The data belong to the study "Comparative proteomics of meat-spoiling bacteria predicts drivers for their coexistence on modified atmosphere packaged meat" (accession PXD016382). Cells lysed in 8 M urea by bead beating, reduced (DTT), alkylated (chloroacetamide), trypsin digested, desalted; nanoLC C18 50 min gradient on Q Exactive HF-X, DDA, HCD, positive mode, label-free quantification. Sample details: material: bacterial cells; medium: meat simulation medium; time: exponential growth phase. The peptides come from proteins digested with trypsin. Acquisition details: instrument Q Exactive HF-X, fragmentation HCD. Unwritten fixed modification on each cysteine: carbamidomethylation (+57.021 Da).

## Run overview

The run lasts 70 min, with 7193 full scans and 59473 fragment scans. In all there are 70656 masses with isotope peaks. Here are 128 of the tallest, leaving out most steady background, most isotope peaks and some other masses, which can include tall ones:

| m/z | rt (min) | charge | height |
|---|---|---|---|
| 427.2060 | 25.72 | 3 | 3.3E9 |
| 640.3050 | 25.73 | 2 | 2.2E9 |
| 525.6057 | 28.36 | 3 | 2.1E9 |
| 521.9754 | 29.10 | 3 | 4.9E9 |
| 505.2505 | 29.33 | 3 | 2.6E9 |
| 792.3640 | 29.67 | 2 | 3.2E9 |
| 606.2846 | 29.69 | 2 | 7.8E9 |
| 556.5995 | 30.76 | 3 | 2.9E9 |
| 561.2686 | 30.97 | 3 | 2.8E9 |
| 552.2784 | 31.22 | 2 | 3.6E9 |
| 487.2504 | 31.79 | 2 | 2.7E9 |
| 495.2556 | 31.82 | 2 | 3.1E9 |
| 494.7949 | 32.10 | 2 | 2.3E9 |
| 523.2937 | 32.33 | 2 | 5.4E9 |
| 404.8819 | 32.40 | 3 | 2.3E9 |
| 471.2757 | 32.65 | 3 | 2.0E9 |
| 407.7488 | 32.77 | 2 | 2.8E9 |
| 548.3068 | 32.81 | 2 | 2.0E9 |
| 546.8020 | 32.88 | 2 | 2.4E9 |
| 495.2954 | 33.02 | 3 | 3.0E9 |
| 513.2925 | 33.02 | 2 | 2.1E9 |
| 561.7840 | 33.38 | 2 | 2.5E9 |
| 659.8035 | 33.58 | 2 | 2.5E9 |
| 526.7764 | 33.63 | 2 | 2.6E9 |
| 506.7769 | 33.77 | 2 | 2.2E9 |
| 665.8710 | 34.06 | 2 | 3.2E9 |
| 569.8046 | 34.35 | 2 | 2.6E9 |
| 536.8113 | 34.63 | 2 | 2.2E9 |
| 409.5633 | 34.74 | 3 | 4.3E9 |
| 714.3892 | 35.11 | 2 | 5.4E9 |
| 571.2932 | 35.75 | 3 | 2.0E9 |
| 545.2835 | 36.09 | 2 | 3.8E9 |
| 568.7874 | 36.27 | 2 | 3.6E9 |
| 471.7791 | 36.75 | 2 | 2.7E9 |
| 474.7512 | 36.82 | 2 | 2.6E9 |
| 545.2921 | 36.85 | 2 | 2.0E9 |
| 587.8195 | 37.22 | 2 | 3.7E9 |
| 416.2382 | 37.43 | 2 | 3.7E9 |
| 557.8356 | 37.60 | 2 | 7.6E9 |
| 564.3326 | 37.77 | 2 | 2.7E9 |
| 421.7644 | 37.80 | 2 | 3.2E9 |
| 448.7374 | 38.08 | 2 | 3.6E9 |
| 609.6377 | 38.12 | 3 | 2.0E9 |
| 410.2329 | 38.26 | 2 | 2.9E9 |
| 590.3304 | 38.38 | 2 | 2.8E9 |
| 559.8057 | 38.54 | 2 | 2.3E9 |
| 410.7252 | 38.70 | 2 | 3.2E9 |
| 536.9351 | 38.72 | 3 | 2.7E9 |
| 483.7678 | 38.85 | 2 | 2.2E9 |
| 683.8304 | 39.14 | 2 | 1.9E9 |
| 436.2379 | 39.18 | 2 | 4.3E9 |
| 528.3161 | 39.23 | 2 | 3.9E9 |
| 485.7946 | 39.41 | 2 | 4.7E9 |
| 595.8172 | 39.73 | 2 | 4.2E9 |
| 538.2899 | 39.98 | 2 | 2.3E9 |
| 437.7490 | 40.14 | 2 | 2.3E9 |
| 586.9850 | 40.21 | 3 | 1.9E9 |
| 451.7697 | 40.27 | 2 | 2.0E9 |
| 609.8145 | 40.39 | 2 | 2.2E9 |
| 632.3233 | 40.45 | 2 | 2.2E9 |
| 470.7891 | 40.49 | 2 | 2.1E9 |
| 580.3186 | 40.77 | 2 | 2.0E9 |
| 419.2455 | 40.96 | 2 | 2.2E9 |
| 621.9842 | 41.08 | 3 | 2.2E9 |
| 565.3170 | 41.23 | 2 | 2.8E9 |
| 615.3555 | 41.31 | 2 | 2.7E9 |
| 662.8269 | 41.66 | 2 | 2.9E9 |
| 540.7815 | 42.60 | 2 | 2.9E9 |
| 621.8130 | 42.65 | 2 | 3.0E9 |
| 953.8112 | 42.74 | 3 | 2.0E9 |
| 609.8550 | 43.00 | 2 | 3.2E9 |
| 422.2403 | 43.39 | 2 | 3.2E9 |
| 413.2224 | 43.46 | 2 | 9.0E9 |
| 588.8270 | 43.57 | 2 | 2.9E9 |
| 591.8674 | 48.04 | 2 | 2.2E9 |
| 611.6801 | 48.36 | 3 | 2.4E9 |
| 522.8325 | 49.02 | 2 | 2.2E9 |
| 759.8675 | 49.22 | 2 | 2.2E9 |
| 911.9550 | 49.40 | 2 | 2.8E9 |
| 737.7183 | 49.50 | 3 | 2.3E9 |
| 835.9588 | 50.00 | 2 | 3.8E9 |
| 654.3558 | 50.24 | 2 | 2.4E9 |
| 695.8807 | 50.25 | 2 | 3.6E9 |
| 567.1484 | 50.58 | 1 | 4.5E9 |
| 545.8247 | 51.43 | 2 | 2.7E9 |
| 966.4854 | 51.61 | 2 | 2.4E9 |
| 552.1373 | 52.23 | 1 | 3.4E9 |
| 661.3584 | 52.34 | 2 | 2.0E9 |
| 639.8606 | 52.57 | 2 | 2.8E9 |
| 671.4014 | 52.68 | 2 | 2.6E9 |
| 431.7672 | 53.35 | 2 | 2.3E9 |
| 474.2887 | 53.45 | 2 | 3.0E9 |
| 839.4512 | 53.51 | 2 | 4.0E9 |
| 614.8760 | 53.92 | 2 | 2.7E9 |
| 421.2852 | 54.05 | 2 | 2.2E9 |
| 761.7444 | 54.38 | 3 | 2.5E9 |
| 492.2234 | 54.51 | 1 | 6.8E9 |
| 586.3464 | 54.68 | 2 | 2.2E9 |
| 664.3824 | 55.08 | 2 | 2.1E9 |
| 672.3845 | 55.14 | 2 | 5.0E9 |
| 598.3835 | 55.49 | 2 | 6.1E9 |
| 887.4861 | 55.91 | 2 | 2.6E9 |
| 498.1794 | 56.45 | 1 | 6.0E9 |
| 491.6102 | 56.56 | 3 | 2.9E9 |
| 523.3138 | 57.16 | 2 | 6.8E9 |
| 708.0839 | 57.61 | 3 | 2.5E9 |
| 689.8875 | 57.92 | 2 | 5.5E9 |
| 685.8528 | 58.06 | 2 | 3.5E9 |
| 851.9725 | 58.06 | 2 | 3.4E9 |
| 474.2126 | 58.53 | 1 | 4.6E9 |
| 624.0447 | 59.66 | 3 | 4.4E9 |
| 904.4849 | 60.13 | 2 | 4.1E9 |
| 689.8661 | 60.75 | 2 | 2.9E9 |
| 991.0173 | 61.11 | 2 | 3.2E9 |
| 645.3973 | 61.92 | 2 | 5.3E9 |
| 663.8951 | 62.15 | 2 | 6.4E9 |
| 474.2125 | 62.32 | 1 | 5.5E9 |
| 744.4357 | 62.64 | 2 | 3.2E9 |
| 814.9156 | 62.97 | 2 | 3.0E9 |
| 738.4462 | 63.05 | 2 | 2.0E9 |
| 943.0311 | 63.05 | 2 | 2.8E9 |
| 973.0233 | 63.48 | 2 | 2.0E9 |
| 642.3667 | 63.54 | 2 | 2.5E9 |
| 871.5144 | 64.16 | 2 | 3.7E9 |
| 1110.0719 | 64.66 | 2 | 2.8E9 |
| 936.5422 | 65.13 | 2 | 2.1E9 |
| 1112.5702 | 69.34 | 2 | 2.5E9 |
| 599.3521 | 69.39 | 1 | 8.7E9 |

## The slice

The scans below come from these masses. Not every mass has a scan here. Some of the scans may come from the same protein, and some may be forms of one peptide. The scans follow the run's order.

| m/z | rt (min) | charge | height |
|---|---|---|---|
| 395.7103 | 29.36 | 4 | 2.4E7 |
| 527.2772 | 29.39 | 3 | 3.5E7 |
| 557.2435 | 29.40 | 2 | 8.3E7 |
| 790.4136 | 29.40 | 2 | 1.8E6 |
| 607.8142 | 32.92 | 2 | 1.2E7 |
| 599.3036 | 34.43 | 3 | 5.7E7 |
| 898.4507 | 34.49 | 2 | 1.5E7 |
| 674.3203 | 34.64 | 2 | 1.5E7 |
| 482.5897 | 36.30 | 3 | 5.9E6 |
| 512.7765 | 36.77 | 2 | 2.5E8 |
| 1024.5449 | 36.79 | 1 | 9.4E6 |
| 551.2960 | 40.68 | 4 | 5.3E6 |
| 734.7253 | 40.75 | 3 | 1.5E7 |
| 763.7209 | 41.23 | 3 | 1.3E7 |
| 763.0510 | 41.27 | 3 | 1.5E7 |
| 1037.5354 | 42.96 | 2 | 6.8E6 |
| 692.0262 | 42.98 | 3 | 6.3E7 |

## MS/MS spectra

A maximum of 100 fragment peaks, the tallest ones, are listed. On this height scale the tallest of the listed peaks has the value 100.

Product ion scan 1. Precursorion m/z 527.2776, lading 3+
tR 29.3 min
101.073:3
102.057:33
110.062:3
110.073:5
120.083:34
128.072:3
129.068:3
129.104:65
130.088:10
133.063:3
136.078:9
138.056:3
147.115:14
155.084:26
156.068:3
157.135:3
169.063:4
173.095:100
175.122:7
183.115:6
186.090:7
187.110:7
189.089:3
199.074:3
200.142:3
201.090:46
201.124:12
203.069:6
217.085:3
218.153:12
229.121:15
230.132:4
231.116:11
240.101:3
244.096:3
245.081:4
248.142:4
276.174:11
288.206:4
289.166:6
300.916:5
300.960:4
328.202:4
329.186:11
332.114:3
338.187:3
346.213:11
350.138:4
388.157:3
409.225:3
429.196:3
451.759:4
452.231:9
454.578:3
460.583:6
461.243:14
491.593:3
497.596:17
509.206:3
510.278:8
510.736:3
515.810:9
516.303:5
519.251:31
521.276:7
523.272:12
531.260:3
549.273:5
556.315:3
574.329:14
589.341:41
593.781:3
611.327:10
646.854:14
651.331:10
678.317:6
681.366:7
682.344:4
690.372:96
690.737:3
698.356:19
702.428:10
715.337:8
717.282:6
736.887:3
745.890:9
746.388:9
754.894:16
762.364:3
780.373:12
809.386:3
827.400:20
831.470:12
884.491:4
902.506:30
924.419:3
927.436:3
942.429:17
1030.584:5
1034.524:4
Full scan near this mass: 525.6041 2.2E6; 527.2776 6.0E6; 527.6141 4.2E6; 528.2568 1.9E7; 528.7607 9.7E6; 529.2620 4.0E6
Call: AESDFKAEKLDQAK
P(correct): 99%
Source protein: Lipoprotein (CKN69_07230, A0A7Z8CYJ7)
Ions assigned: 101.073 is imm(Q) | 102.057 is imm(E) | 120.083 is imm(F) | 129.104 is y1-H2O | 130.088 is y1-NH3 | 147.115 is y1 | 173.095 is a2 | 189.089 is int ES-CO | 199.074 is int ES-H2O | 200.142 is y2-H2O | 201.090 is b2 | 201.124 is y2-NH3 | 203.069 is int SD | 217.085 is int ES | 218.153 is y2 | 244.096 is int DQ | 276.174 is int FK | 328.202 is y3-H2O | 329.186 is y3-NH3 | 332.114 is int ESD | 346.213 is y3 | 350.138 is int SDF | 451.759 is y8^2 | 460.583 is y12^3 | 461.243 is y4 | 515.810 is y9^2 | 521.276 is prec-H2O^3 | 556.315 is y5-H2O | 574.329 is y5 | 589.341 is y10^2 | 646.854 is y11^2 | 678.317 is b6 | 681.366 is y12-H2O^2 | 690.372 is y12^2 | 702.428 is y6 | 745.890 is y13-H2O^2 | 746.388 is y13-NH3^2 | 754.894 is y13^2 | 831.470 is y7 | 884.491 is y8-H2O | 902.506 is y8
Probably mixed in: LDESTTAYR, 2+, precursor 528.26. Ions: 175.122 is y1 | 229.121 is b2 | 338.187 is y2 | 409.225 is y3 | 510.278 is y4 | 611.327 is y5 | 698.356 is y6 | 827.400 is y7 | 942.429 is y8

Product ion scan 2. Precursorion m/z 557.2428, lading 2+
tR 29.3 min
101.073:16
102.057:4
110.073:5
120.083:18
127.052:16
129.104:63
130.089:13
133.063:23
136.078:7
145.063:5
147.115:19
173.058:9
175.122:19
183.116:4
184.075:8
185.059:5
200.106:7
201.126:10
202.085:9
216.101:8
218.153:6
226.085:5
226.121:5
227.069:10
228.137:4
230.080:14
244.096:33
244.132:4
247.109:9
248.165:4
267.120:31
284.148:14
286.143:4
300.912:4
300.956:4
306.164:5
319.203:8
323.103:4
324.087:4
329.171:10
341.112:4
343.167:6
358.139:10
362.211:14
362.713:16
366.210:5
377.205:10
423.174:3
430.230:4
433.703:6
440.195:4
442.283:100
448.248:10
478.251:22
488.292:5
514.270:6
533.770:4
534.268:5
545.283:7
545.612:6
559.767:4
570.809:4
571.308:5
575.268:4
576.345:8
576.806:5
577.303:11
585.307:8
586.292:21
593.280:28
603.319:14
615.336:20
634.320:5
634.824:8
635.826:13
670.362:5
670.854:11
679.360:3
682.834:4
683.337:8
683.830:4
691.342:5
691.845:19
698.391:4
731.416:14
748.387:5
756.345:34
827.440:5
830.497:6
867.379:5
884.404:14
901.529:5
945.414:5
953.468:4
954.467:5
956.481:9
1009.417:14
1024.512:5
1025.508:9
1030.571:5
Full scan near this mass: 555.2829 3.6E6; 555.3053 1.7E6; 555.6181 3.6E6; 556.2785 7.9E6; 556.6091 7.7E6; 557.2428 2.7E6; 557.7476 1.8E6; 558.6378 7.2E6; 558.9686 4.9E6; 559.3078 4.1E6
Call: NDQYDTAMR
P(correct): 99%
Source protein: Lipoprotein (CKN69_07230, A0A7Z8CYJ7)
Ions assigned: 101.073 is imm(Q) | 136.078 is imm(Y) | 175.122 is y1 | 202.085 is a2 | 230.080 is b2 | 306.164 is y2 | 341.112 is b3-NH3 | 358.139 is b3 | 377.205 is y3 | 433.703 is y7-H2O^2 | 478.251 is y4 | 575.268 is y5-H2O | 593.280 is y5 | 756.345 is y6 | 867.379 is y7-NH3 | 884.404 is y7

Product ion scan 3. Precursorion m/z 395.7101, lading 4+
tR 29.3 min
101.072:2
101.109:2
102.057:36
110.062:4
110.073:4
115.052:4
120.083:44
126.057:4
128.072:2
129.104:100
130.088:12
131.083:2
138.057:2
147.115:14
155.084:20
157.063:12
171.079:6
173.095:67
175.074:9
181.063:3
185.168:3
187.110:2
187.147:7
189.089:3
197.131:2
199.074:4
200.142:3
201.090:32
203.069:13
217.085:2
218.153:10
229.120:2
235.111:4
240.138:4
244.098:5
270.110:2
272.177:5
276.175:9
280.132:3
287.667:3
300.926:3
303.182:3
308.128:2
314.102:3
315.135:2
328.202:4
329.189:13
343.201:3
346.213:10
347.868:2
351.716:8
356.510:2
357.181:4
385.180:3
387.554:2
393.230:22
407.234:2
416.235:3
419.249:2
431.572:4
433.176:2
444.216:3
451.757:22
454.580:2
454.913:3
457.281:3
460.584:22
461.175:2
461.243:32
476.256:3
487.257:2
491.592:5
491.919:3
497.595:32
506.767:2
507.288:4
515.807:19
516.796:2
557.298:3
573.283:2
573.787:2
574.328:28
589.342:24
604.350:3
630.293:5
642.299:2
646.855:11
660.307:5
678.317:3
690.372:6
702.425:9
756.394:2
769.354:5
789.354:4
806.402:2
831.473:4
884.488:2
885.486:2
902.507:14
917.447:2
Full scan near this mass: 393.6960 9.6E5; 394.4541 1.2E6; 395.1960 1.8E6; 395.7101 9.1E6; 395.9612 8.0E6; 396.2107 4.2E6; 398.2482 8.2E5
The same neutral mass as scan 1, at another charge and at about the same time. Shared peaks include that scan's y7, y8, y8^2, y9^2, y10^2, y11^2, y12^2 and y12^3.
Call: AESDFKAEKLDQAK
P(correct): 99%
Source protein: Lipoprotein (CKN69_07230, A0A7Z8CYJ7)
Ions assigned: 101.072 is imm(Q) | 101.109 is imm(K) | 102.057 is imm(E) | 120.083 is imm(F) | 129.104 is y1-H2O | 130.088 is y1-NH3 | 147.115 is y1 | 173.095 is a2 | 175.074 is int SD-CO | 189.089 is int ES-CO | 199.074 is int ES-H2O | 200.142 is y2-H2O | 201.090 is b2 | 203.069 is int SD | 217.085 is int ES | 218.153 is y2 | 229.120 is int LD | 244.098 is int DQ | 270.110 is b3-H2O | 276.175 is int FK | 287.667 is y5^2 | 315.135 is int DQA | 328.202 is y3-H2O | 329.189 is y3-NH3 | 343.201 is y6-NH3^2 | 346.213 is y3 | 351.716 is y6^2 | 357.181 is int LDQ | 393.230 is y10^3 | 407.234 is y7-H2O^2 | 416.235 is y7^2 | 431.572 is y11^3 | 444.216 is y4-NH3 | 451.757 is y8^2 | 457.281 is int KAEK | 460.584 is y12^3 | 461.243 is y4 | 476.256 is int FKAE | 507.288 is y9-NH3^2 | 515.807 is y9^2 | 557.298 is y5-NH3 | 574.328 is y5 | 589.342 is y10^2 | 646.855 is y11^2 | 660.307 is b6-H2O | 678.317 is b6 | 690.372 is y12^2 | 702.425 is y6 | 831.473 is y7 | 884.488 is y8-H2O | 885.486 is y8-NH3 | 902.507 is y8

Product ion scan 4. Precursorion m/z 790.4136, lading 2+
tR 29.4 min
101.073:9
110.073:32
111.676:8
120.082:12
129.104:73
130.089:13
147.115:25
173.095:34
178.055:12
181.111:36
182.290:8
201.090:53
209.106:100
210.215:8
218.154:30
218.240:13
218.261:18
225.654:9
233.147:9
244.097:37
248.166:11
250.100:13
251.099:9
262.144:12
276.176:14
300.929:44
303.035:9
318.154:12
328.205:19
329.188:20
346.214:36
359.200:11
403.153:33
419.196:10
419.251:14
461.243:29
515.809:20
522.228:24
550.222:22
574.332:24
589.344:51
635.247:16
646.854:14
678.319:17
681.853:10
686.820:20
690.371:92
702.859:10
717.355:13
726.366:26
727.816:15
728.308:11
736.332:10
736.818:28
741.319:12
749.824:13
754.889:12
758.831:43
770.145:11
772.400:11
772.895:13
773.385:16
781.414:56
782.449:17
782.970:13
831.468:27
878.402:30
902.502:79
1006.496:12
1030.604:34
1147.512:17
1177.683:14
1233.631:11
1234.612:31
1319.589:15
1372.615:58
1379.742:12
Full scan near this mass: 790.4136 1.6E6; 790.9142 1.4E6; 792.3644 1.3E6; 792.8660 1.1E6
Same neutral mass as scan 3, in a different charge state and at about the same time. Recurring here: scan 3's y4, y5, y7, y8, y9^2, y10^2, y11^2 and y12^2.
Call: AESDFKAEKLDQAK
P(correct): 99%
Source protein: Lipoprotein (CKN69_07230, A0A7Z8CYJ7)
Ions assigned: 101.073 is imm(Q) | 120.082 is imm(F) | 129.104 is y1-H2O | 130.089 is y1-NH3 | 147.115 is y1 | 173.095 is a2 | 201.090 is b2 | 218.154 is y2 | 328.205 is y3-H2O | 329.188 is y3-NH3 | 346.214 is y3 | 403.153 is b4 | 461.243 is y4 | 515.809 is y9^2 | 522.228 is a5 | 550.222 is b5 | 574.332 is y5 | 589.344 is y10^2 | 646.854 is y11^2 | 678.319 is b6 | 681.853 is y12-NH3^2 | 690.371 is y12^2 | 717.355 is b13^2 | 754.889 is y13^2 | 781.414 is prec-H2O^2 | 831.468 is y7 | 878.402 is b8 | 902.502 is y8 | 1006.496 is b9 | 1030.604 is y9 | 1177.683 is y10 | 1234.612 is b11 | 1379.742 is y12

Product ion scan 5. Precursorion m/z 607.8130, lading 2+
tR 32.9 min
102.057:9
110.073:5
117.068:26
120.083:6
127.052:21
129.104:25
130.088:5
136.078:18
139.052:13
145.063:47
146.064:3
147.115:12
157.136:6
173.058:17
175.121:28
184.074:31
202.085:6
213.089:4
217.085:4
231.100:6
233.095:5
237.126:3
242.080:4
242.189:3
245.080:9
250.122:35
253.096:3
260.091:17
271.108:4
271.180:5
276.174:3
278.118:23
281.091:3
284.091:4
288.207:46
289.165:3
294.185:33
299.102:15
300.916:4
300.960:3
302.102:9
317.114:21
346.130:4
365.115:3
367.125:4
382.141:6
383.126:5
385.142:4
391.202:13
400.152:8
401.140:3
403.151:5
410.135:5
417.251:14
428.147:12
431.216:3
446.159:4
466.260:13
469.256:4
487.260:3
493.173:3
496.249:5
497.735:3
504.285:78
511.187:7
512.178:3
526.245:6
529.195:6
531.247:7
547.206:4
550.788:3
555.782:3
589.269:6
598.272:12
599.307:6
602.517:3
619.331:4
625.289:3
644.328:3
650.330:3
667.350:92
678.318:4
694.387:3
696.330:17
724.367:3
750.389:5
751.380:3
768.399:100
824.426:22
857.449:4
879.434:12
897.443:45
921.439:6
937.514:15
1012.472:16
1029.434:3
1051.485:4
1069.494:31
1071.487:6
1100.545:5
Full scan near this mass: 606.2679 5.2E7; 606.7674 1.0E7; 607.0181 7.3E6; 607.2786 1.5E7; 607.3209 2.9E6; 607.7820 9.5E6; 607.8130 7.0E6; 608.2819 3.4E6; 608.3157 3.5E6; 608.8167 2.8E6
Call: NYIKAESDFK
P(correct): 99%
Source protein: Lipoprotein (CKN69_07230, A0A7Z8CYJ7)
Ions assigned: 102.057 is imm(E) | 120.083 is imm(F) | 129.104 is y1-H2O | 130.088 is y1-NH3 | 136.078 is imm(Y) | 147.115 is y1 | 250.122 is a2 | 276.174 is y2-H2O | 278.118 is b2 | 294.185 is y2 | 391.202 is b3 | 469.256 is y8^2 | 496.249 is y4 | 526.245 is b9-NH3^2 | 550.788 is y9^2 | 599.307 is prec-NH3^2 | 625.289 is y5 | 678.318 is y6-H2O | 696.330 is y6 | 824.426 is y7 | 921.439 is b8 | 937.514 is y8 | 1051.485 is b9-NH3

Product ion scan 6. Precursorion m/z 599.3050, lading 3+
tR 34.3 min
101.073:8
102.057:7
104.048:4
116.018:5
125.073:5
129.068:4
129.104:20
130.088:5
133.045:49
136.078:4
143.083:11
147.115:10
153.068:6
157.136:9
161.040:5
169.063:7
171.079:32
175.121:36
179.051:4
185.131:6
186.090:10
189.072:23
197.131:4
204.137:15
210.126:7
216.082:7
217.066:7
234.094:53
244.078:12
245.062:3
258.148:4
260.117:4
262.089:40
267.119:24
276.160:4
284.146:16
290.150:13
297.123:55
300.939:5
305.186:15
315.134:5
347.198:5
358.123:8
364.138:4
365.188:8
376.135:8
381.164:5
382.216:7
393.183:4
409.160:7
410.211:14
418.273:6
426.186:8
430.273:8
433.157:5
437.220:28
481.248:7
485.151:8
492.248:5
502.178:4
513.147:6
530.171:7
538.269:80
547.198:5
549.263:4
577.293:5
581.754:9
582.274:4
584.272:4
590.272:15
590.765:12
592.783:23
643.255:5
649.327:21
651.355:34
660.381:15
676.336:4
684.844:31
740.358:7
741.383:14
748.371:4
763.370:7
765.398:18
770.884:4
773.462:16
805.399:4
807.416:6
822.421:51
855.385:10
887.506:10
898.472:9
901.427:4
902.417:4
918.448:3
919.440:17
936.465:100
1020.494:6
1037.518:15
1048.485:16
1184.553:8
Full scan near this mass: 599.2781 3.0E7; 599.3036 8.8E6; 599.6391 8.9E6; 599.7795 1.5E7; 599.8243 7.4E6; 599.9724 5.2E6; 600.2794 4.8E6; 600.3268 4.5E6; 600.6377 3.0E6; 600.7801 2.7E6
Call: EGQLAISNKDYTEAEK
P(correct): 99%
Source protein: Lipoprotein (CKN69_07230, A0A7Z8CYJ7)
Ions assigned: 101.073 is imm(Q) | 102.057 is a1 | 129.104 is y1-H2O | 130.088 is y1-NH3 | 136.078 is imm(Y) | 147.115 is y1 | 169.063 is b2-H2O | 258.148 is y2-H2O | 276.160 is y2 | 297.123 is b3-H2O | 315.134 is b3 | 347.198 is y3 | 410.211 is b4-H2O | 481.248 is b5-H2O | 492.248 is y8^2 | 549.263 is y9^2 | 577.293 is y5 | 584.272 is y10-NH3^2 | 592.783 is y10^2 | 649.327 is y11^2 | 676.336 is y12-NH3^2 | 684.844 is y12^2 | 740.358 is y6 | 741.383 is y13^2 | 855.385 is y7 | 1184.553 is y10

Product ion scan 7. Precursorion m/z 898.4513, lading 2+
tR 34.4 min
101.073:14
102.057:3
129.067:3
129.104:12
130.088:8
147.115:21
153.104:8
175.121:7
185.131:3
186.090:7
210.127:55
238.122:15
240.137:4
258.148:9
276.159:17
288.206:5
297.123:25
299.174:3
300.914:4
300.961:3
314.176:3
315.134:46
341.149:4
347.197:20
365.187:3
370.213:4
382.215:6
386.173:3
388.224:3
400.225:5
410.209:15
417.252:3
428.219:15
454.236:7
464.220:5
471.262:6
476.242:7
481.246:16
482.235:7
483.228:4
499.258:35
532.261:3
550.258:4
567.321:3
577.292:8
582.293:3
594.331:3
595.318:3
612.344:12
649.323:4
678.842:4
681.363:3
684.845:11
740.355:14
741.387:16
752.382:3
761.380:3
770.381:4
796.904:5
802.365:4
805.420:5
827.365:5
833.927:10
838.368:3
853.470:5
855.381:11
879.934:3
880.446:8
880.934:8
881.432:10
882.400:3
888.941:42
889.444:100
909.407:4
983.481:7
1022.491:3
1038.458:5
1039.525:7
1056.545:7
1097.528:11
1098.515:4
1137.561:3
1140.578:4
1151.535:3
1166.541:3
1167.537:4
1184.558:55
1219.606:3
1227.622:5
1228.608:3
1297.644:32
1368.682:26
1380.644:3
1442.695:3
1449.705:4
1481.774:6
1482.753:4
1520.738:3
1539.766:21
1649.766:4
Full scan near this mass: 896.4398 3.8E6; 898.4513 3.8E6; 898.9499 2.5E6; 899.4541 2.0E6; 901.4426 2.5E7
The same neutral mass as scan 6, at another charge and at about the same time. Recurring here: scan 6's y3, y5, y6, y7, y10, y11^2, y12^2 and y13^2.
Call: EGQLAISNKDYTEAEK
P(correct): 99%
Source protein: Lipoprotein (CKN69_07230, A0A7Z8CYJ7)
Ions assigned: 101.073 is imm(Q) | 102.057 is a1 | 129.104 is y1-H2O | 130.088 is y1-NH3 | 147.115 is y1 | 185.131 is int LA | 186.090 is int GQ | 258.148 is y2-H2O | 276.159 is y2 | 297.123 is b3-H2O | 299.174 is int GQL | 315.134 is b3 | 347.197 is y3 | 370.213 is int GQLA | 400.225 is a4 | 410.209 is b4-H2O | 428.219 is b4 | 471.262 is b9^2 | 476.242 is y4 | 481.246 is b5-H2O | 482.235 is b5-NH3 | 499.258 is b5 | 577.292 is y5 | 594.331 is b6-H2O | 595.318 is b6-NH3 | 612.344 is b6 | 649.323 is y11^2 | 681.363 is b7-H2O | 684.845 is y12^2 | 740.355 is y6 | 741.387 is y13^2 | 796.904 is y14-NH3^2 | 805.420 is y14^2 | 833.927 is y15^2 | 855.381 is y7 | 889.444 is prec-H2O^2 | 983.481 is y8 | 1039.525 is b10-NH3 | 1056.545 is b10 | 1097.528 is y9 | 1166.541 is y10-H2O | 1167.537 is y10-NH3 | 1184.558 is y10 | 1219.606 is b11 | 1297.644 is y11 | 1368.682 is y12 | 1449.705 is b13 | 1481.774 is y13 | 1520.738 is b14

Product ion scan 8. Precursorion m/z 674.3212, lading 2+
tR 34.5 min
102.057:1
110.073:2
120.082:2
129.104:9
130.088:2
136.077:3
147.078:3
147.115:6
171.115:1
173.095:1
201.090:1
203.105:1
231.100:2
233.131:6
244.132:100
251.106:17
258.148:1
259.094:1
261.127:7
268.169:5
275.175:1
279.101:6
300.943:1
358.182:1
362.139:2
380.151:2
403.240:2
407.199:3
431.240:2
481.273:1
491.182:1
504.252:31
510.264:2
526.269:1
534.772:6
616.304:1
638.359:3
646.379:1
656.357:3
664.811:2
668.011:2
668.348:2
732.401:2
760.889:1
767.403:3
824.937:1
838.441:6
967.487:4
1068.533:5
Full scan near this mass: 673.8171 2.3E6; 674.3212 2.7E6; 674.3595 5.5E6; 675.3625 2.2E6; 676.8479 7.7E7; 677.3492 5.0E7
Call: DYTEAEKSFEK isolated at M+1
P(correct): 99%
Source protein: Lipoprotein (CKN69_07230, A0A7Z8CYJ7)
Ions assigned: 102.057 is imm(E) | 120.082 is imm(F) | 129.104 is y1-H2O | 130.088 is y1-NH3 | 136.077 is imm(Y) | 147.115 is y1 | 251.106 is a2 | 258.148 is y2-H2O | 279.101 is b2 | 362.139 is b3-H2O | 380.151 is b3 | 491.182 is b4-H2O | 510.264 is y4 | 534.772 is y9^2 | 616.304 is y10^2 | 638.359 is y5 | 664.811 is prec-H2O^2 | 767.403 is y6 | 838.441 is y7 | 967.487 is y8 | 1068.533 is y9

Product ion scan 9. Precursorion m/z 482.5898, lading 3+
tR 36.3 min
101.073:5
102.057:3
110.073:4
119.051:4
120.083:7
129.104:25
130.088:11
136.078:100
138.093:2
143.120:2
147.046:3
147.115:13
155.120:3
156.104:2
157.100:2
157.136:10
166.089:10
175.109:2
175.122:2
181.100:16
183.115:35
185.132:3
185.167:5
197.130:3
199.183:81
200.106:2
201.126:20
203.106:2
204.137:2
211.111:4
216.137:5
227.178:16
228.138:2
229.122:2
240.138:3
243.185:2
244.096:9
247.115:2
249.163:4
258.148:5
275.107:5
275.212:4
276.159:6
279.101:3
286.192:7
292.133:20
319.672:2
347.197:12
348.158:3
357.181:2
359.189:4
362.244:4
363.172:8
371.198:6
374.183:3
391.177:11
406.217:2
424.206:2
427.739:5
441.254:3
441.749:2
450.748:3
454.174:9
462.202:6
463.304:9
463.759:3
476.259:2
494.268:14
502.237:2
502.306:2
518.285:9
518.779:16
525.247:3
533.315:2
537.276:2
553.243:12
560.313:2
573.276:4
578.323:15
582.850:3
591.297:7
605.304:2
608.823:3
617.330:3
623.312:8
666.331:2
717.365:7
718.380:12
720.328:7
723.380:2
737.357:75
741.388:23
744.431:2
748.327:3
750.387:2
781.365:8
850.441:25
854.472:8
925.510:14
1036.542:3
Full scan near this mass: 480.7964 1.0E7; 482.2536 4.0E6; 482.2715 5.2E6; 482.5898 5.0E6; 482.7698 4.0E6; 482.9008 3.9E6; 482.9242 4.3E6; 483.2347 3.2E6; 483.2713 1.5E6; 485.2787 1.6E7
Call: EVYQALYDTSKK isolated at M+1
P(correct): 99%
Source protein: Lipoprotein (CKN69_07230, A0A7Z8CYJ7)
Ions assigned: 101.073 is imm(Q) | 102.057 is a1 | 129.104 is y1-H2O | 130.088 is y1-NH3 | 136.078 is imm(Y) | 147.115 is y1 | 201.126 is a2 | 211.111 is b2-H2O | 229.122 is b2 | 275.212 is y2 | 362.244 is y3 | 363.172 is int YQA | 371.198 is y6^2 | 406.217 is y10^3 | 427.739 is y7^2 | 476.259 is int YQAL | 502.237 is b4-H2O | 518.285 is y9-H2O^2 | 518.779 is y9-NH3^2 | 560.313 is y5-H2O | 573.276 is b5-H2O | 578.323 is y5 | 608.823 is y10^2 | 723.380 is y6-H2O | 741.388 is y6 | 854.472 is y7 | 925.510 is y8 | 1036.542 is y9-NH3

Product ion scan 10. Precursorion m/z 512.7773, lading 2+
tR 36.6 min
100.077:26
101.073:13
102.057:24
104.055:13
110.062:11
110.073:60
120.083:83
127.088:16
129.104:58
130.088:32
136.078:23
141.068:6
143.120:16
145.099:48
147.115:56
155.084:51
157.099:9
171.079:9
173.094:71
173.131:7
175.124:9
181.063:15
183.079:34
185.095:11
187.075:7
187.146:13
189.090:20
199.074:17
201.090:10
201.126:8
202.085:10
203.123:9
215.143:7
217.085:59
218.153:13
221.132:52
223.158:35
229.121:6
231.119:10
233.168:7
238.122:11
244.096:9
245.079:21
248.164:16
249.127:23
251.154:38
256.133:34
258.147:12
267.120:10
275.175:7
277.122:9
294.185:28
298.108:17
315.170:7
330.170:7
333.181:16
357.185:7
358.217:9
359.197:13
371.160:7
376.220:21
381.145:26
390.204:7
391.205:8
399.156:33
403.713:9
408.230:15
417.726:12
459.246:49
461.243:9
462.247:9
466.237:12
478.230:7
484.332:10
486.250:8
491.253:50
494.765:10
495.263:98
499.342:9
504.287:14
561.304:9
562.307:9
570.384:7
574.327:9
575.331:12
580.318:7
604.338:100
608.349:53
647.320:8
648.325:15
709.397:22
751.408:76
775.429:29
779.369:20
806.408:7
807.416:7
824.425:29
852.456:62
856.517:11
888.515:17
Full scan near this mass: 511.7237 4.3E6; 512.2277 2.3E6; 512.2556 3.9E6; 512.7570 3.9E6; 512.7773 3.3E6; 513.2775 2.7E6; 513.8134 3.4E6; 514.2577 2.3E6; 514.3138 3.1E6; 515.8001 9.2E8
Call: ATTFLDQTK
P(correct): 99%
Source protein: Lipoprotein (CKN69_07230, A0A7Z8CYJ7)
Ions assigned: 101.073 is imm(Q) | 120.083 is imm(F) | 129.104 is y1-H2O | 130.088 is y1-NH3 | 145.099 is a2 | 147.115 is y1 | 155.084 is b2-H2O | 173.094 is b2 | 248.164 is y2 | 256.133 is b3-H2O | 357.185 is int LDQ | 358.217 is y3-H2O | 359.197 is y3-NH3 | 376.220 is y3 | 417.726 is y7-H2O^2 | 491.253 is y4 | 604.338 is y5 | 751.408 is y6 | 852.456 is y7
Probably mixed in: EADTLSNFK, 2+, precursor 512.76. Ions: 201.090 is b2 | 294.185 is y2 | 408.230 is y3 | 495.263 is y4 | 608.349 is y5 | 709.397 is y6 | 824.425 is y7

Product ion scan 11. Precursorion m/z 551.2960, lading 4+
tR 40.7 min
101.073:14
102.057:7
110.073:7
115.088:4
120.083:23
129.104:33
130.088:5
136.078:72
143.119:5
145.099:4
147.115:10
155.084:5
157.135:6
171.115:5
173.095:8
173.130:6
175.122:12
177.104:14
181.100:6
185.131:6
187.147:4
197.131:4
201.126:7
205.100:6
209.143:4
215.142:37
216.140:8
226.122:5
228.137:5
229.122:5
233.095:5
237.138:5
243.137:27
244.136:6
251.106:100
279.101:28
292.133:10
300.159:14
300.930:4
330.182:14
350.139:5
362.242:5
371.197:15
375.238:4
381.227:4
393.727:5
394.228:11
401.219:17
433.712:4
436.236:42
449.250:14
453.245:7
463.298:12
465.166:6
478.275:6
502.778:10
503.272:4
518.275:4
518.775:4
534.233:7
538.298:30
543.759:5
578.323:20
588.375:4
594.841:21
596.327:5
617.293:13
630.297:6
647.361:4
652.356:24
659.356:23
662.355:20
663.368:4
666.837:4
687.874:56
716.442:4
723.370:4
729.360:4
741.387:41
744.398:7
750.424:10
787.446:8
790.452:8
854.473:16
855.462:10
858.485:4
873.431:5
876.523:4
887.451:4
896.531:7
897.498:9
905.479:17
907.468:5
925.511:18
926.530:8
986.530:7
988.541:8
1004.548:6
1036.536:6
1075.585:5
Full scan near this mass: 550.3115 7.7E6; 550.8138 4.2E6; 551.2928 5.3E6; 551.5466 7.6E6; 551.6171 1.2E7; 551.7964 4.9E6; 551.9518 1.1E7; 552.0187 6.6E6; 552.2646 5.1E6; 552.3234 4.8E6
Call: IEATTNKEVYQALYDTSKK
P(correct): 99%
Source protein: Lipoprotein (CKN69_07230, A0A7Z8CYJ7)
Ions assigned: 101.073 is imm(Q) | 102.057 is imm(E) | 129.104 is y1-H2O | 130.088 is y1-NH3 | 136.078 is imm(Y) | 147.115 is y1 | 215.142 is a2 | 243.137 is b2 | 362.242 is y3 | 371.197 is y6^2 | 463.298 is y4 | 518.775 is y9-NH3^2 | 578.323 is y5 | 723.370 is y6-H2O | 741.387 is y6 | 854.473 is y7 | 887.451 is b8 | 925.511 is y8 | 986.530 is b9 | 1036.536 is y9-NH3

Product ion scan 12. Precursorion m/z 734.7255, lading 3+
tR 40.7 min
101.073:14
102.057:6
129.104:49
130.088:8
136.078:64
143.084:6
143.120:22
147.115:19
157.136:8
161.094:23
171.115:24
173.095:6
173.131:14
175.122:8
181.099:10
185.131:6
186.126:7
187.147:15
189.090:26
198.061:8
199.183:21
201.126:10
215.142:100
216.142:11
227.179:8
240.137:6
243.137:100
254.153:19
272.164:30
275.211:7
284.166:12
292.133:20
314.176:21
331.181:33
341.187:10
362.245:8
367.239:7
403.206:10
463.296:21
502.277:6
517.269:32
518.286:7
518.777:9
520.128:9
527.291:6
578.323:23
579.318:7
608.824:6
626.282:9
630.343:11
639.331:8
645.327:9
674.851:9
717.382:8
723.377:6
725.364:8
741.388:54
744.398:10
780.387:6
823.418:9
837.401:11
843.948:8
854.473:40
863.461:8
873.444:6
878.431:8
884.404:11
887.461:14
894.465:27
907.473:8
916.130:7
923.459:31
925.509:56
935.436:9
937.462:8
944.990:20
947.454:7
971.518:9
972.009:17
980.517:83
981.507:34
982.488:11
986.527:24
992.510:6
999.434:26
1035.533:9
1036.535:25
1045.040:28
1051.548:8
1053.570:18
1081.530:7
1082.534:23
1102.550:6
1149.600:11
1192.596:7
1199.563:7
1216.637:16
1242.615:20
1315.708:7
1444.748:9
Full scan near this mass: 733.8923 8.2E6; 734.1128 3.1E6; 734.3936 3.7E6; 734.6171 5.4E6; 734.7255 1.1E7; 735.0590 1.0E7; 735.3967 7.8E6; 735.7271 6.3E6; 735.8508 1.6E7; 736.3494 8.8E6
Same neutral mass as scan 11, at another charge and at about the same time. Recurring here: that scan's b9, y1, y3, y4, y5, y6, y7 and y8.
Call: IEATTNKEVYQALYDTSKK
P(correct): 99%
Source protein: Lipoprotein (CKN69_07230, A0A7Z8CYJ7)
Ions assigned: 101.073 is imm(Q) | 102.057 is imm(E) | 129.104 is y1-H2O | 130.088 is y1-NH3 | 136.078 is imm(Y) | 147.115 is y1 | 157.136 is int AL-CO | 161.094 is int TS-CO | 173.095 is int AT | 185.131 is int AL | 189.090 is int TS | 215.142 is a2 | 243.137 is b2 | 275.211 is y2 | 292.133 is int YQ | 314.176 is b3 | 362.245 is y3 | 463.296 is y4 | 518.286 is y9-H2O^2 | 518.777 is y9-NH3^2 | 527.291 is y9^2 | 578.323 is y5 | 608.824 is y10^2 | 639.331 is b11^2 | 674.851 is b12^2 | 723.377 is y6-H2O | 741.388 is y6 | 843.948 is y14^2 | 854.473 is y7 | 887.461 is b8 | 894.465 is y15^2 | 925.509 is y8 | 944.990 is y16^2 | 971.518 is y17-H2O^2 | 972.009 is y17-NH3^2 | 980.517 is y17^2 | 986.527 is b9 | 1036.535 is y9-NH3 | 1045.040 is y18^2 | 1053.570 is y9 | 1149.600 is b10 | 1216.637 is y10 | 1315.708 is y11 | 1444.748 is y12

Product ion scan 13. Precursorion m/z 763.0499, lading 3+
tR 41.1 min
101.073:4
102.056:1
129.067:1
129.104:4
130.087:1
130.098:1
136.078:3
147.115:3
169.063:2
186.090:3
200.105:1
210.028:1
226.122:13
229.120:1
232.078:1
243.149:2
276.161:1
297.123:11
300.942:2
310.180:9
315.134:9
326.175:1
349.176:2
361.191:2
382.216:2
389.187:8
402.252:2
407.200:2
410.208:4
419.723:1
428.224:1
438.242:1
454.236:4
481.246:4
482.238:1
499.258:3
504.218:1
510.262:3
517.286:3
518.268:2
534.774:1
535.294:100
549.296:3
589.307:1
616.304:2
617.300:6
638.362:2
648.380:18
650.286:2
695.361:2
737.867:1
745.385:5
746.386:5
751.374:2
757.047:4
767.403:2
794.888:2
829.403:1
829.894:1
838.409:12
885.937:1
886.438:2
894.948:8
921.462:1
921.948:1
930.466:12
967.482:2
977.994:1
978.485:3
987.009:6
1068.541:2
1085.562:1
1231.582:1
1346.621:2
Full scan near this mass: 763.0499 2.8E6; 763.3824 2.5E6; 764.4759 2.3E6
Against scan 6, this peptide measures about 491.23 Da heavier. Shared peaks include scan 6's b3, y1 and y2. Shifted by that mass, divided by the ion's charge: that scan's y5 to 1068.541 (y9 here), y7 to 1346.621 (y11 here), y8^2 to 737.867 (y12^2 here), y9^2 to 794.888 (y13^2 here), y10^2 to 838.409 (y14^2 here).
Call: EGQLAISNKDYTEAEKSFEK
P(correct): 99%
Source protein: Lipoprotein (CKN69_07230, A0A7Z8CYJ7)
Ions assigned: 101.073 is imm(Q) | 102.056 is a1 | 129.104 is y1-H2O | 130.087 is y1-NH3 | 136.078 is imm(Y) | 147.115 is y1 | 169.063 is b2-H2O | 276.161 is y2 | 297.123 is b3-H2O | 315.134 is b3 | 407.200 is int KDY | 410.208 is b4-H2O | 419.723 is y7^2 | 428.224 is b4 | 481.246 is b5-H2O | 499.258 is b5 | 510.262 is y4 | 534.774 is y9^2 | 616.304 is y10^2 | 638.362 is y5 | 737.867 is y12^2 | 757.047 is prec-H2O^3 | 767.403 is y6 | 794.888 is y13^2 | 829.403 is y14-H2O^2 | 829.894 is y14-NH3^2 | 838.409 is y14^2 | 885.937 is y15-H2O^2 | 886.438 is y15-NH3^2 | 894.948 is y15^2 | 921.462 is y16-H2O^2 | 921.948 is y16-NH3^2 | 930.466 is y16^2 | 967.482 is y8 | 987.009 is y17^2 | 1068.541 is y9 | 1346.621 is y11

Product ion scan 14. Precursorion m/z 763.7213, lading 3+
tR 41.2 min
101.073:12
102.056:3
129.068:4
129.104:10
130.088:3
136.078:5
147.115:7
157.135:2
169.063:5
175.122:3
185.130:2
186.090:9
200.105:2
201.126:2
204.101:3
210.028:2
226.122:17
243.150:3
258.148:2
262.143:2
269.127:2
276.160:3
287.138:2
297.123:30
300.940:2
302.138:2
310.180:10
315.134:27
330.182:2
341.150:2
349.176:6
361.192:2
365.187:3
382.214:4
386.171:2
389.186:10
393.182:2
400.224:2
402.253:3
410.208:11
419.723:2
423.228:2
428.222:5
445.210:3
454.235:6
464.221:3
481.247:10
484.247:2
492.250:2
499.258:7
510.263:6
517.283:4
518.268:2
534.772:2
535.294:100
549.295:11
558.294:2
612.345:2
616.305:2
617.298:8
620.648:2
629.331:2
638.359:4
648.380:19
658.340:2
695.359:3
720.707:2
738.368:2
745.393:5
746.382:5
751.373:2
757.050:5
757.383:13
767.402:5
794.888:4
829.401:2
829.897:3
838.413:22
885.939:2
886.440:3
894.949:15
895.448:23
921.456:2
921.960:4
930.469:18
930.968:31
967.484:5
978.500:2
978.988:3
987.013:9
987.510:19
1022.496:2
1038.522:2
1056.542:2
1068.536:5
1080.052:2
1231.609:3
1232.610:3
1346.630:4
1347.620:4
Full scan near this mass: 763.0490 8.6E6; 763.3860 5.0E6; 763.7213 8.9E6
Call: EGQLAISNKDYTEAEKSFEK isolated at M+2
P(correct): 99%
Source protein: Lipoprotein (CKN69_07230, A0A7Z8CYJ7)
Ions assigned: 101.073 is imm(Q) | 102.056 is a1 | 129.104 is y1-H2O | 130.088 is y1-NH3 | 136.078 is imm(Y) | 147.115 is y1 | 169.063 is b2-H2O | 258.148 is y2-H2O | 276.160 is y2 | 287.138 is a3 | 297.123 is b3-H2O | 302.138 is int TEA | 315.134 is b3 | 330.182 is int SNK | 400.224 is a4 | 410.208 is b4-H2O | 419.723 is y7^2 | 423.228 is y3 | 428.222 is b4 | 445.210 is int SNKD | 481.247 is b5-H2O | 484.247 is y8^2 | 492.250 is y4-H2O | 499.258 is b5 | 510.263 is y4 | 534.772 is y9^2 | 612.345 is b6 | 616.305 is y10^2 | 638.359 is y5 | 658.340 is y17^3 | 757.050 is prec-H2O^3 | 757.383 is prec-NH3^3 | 767.402 is y6 | 794.888 is y13^2 | 829.401 is y14-H2O^2 | 829.897 is y14-NH3^2 | 838.413 is y14^2 | 885.939 is y15-H2O^2 | 886.440 is y15-NH3^2 | 894.949 is y15^2 | 895.448 is y15^2+i | 921.456 is y16-H2O^2 | 921.960 is y16-NH3^2 | 930.469 is y16^2 | 930.968 is y16^2+i | 967.484 is y8 | 978.500 is y17-NH3^2 | 987.013 is y17^2 | 987.510 is y17^2+i | 1056.542 is b10 | 1068.536 is y9 | 1231.609 is y10 | 1232.610 is y10+i | 1346.630 is y11

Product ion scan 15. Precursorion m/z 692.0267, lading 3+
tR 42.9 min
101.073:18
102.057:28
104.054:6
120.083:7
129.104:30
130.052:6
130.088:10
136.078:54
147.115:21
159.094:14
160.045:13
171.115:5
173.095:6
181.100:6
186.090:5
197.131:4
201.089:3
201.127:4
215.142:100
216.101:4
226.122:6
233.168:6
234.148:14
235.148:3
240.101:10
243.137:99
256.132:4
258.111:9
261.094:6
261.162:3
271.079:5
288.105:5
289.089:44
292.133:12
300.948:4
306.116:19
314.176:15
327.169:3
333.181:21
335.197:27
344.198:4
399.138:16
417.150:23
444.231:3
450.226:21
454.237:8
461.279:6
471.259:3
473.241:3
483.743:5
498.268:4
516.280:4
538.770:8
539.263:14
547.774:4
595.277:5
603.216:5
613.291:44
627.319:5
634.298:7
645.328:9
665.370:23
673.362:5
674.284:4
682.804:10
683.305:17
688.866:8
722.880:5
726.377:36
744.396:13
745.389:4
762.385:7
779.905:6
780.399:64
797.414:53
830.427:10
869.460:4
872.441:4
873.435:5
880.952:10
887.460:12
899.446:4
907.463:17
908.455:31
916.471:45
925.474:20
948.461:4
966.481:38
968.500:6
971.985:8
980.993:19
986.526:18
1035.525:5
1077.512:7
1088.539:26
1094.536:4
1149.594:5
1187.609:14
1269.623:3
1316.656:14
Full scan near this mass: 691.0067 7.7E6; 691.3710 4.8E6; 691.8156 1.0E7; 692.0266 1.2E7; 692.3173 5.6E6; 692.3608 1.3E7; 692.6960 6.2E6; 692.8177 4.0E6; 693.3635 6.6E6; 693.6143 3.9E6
Against scan 12, this peptide measures about 128.10 Da lighter. The peaks in common include that scan's b2, b3, b8, b9, b10 and y1. Moved by the same mass: that scan's y3 to 234.148 (y2 here), y4 to 335.197 (y3 here), y5 to 450.226 (y4 here), y6 to 613.291 (y5 here), y7 to 726.377 (y6 here).
Call: IEATTNKEVYQALYDTSK
P(correct): 99%
Source protein: Lipoprotein (CKN69_07230, A0A7Z8CYJ7)
Ions assigned: 101.073 is imm(Q) | 102.057 is imm(E) | 129.104 is y1-H2O | 130.088 is y1-NH3 | 136.078 is imm(Y) | 147.115 is y1 | 173.095 is int AT | 201.089 is int EA | 215.142 is a2 | 216.101 is int TN | 234.148 is y2 | 243.137 is b2 | 292.133 is int YQ | 314.176 is b3 | 335.197 is y3 | 344.198 is int TNK | 444.231 is b8^2 | 450.226 is y4 | 454.237 is y8-H2O^2 | 471.259 is int NKEV | 473.241 is int TNKE | 498.268 is b5-H2O | 595.277 is y5-H2O | 613.291 is y5 | 722.880 is y12^2 | 726.377 is y6 | 779.905 is y13^2 | 797.414 is y7 | 830.427 is y14^2 | 872.441 is y15-NH3^2 | 880.952 is y15^2 | 887.460 is b8 | 907.463 is y8-H2O | 908.455 is y8-NH3 | 916.471 is y16^2 | 925.474 is y8 | 971.985 is y17-H2O^2 | 980.993 is y17^2 | 986.526 is b9 | 1088.539 is y9 | 1149.594 is b10 | 1187.609 is y10 | 1316.656 is y11

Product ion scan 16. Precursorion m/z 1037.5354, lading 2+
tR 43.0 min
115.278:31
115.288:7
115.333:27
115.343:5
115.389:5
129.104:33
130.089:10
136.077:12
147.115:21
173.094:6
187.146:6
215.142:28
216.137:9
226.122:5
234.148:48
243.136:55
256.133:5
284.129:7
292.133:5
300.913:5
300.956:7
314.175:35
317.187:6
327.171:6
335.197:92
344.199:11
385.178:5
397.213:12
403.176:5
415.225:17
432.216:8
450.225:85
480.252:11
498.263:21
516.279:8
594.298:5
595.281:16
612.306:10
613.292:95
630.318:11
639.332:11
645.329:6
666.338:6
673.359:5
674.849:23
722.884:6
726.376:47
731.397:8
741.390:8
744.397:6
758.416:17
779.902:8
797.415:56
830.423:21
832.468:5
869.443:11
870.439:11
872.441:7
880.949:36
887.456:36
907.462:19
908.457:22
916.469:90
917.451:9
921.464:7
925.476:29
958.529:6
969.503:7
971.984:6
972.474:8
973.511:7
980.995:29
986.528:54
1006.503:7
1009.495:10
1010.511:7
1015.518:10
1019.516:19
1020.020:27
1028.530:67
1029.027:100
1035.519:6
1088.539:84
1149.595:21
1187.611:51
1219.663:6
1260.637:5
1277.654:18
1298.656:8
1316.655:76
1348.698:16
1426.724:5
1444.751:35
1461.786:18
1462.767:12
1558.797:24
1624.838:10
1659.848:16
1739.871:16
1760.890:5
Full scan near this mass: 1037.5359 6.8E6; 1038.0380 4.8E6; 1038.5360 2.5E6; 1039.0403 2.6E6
The same neutral mass as scan 15, in a different charge state and at about the same time. The peaks in common include scan 15's y10, y11, y12^2, y13^2, y14^2, y15^2, y16^2 and y17^2.
Call: IEATTNKEVYQALYDTSK
P(correct): 99%
Source protein: Lipoprotein (CKN69_07230, A0A7Z8CYJ7)
Ions assigned: 129.104 is y1-H2O | 130.089 is y1-NH3 | 136.077 is imm(Y) | 147.115 is y1 | 173.094 is int AT | 215.142 is a2 | 216.137 is y2-H2O | 234.148 is y2 | 243.136 is b2 | 292.133 is int YQ | 314.175 is b3 | 317.187 is y3-H2O | 335.197 is y3 | 344.199 is int TNK | 397.213 is b4-H2O | 415.225 is b4 | 432.216 is y4-H2O | 450.225 is y4 | 498.263 is b5-H2O | 516.279 is b5 | 595.281 is y5-H2O | 612.306 is b6-H2O | 613.292 is y5 | 630.318 is b6 | 639.332 is b11^2 | 666.338 is b12-NH3^2 | 674.849 is b12^2 | 722.884 is y12^2 | 726.376 is y6 | 731.397 is b13^2 | 741.390 is b7-NH3 | 758.416 is b7 | 779.902 is y13^2 | 797.415 is y7 | 830.423 is y14^2 | 869.443 is b8-H2O | 870.439 is b15^2 | 872.441 is y15-NH3^2 | 880.949 is y15^2 | 887.456 is b8 | 907.462 is y8-H2O | 916.469 is y16^2 | 925.476 is y8 | 958.529 is a9 | 969.503 is b9-NH3 | 971.984 is y17-H2O^2 | 972.474 is y17-NH3^2 | 980.995 is y17^2 | 986.528 is b9 | 1028.530 is prec-H2O^2 | 1029.027 is prec-NH3^2 | 1088.539 is y9 | 1149.595 is b10 | 1187.611 is y10 | 1260.637 is b11-NH3 | 1277.654 is b11 | 1316.655 is y11 | 1348.698 is b12 | 1444.751 is y12 | 1461.786 is b13 | 1558.797 is y13 | 1624.838 is b14 | 1659.848 is y14 | 1739.871 is b15 | 1760.890 is y15

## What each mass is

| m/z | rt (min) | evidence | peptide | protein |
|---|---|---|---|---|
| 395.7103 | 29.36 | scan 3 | AESDFKAEKLDQAK | Lipoprotein (A0A7Z8CYJ7) |
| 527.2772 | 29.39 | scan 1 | AESDFKAEKLDQAK | Lipoprotein (A0A7Z8CYJ7) |
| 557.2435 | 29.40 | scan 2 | NDQYDTAMR | Lipoprotein (A0A7Z8CYJ7) |
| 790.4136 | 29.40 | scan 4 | AESDFKAEKLDQAK | Lipoprotein (A0A7Z8CYJ7) |
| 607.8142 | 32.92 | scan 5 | NYIKAESDFK | Lipoprotein (A0A7Z8CYJ7) |
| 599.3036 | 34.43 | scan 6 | EGQLAISNKDYTEAEK | Lipoprotein (A0A7Z8CYJ7) |
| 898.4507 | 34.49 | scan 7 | EGQLAISNKDYTEAEK | Lipoprotein (A0A7Z8CYJ7) |
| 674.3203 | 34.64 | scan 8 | DYTEAEKSFEK isolated at M+1 | Lipoprotein (A0A7Z8CYJ7) |
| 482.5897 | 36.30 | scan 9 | EVYQALYDTSKK isolated at M+1 | Lipoprotein (A0A7Z8CYJ7) |
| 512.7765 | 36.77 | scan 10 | ATTFLDQTK | Lipoprotein (A0A7Z8CYJ7) |
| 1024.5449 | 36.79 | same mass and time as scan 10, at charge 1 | ATTFLDQTK | Lipoprotein (A0A7Z8CYJ7) |
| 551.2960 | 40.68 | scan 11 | IEATTNKEVYQALYDTSKK | Lipoprotein (A0A7Z8CYJ7) |
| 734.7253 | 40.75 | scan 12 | IEATTNKEVYQALYDTSKK | Lipoprotein (A0A7Z8CYJ7) |
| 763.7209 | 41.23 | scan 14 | EGQLAISNKDYTEAEKSFEK isolated at M+2 | Lipoprotein (A0A7Z8CYJ7) |
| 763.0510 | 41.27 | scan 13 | EGQLAISNKDYTEAEKSFEK | Lipoprotein (A0A7Z8CYJ7) |
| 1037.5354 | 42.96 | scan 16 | IEATTNKEVYQALYDTSK | Lipoprotein (A0A7Z8CYJ7) |
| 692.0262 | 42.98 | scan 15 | IEATTNKEVYQALYDTSK | Lipoprotein (A0A7Z8CYJ7) |

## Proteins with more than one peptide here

- Scans 1, 2, 3, 4, 5, 6, 7, 8, 9, 10, 11, 12, 13, 14, 15 and 16: 10 peptides of Lipoprotein (CKN69_07230, A0A7Z8CYJ7). These scans cover residues 36-64, 75-101 and 128-146 of its 363 residues.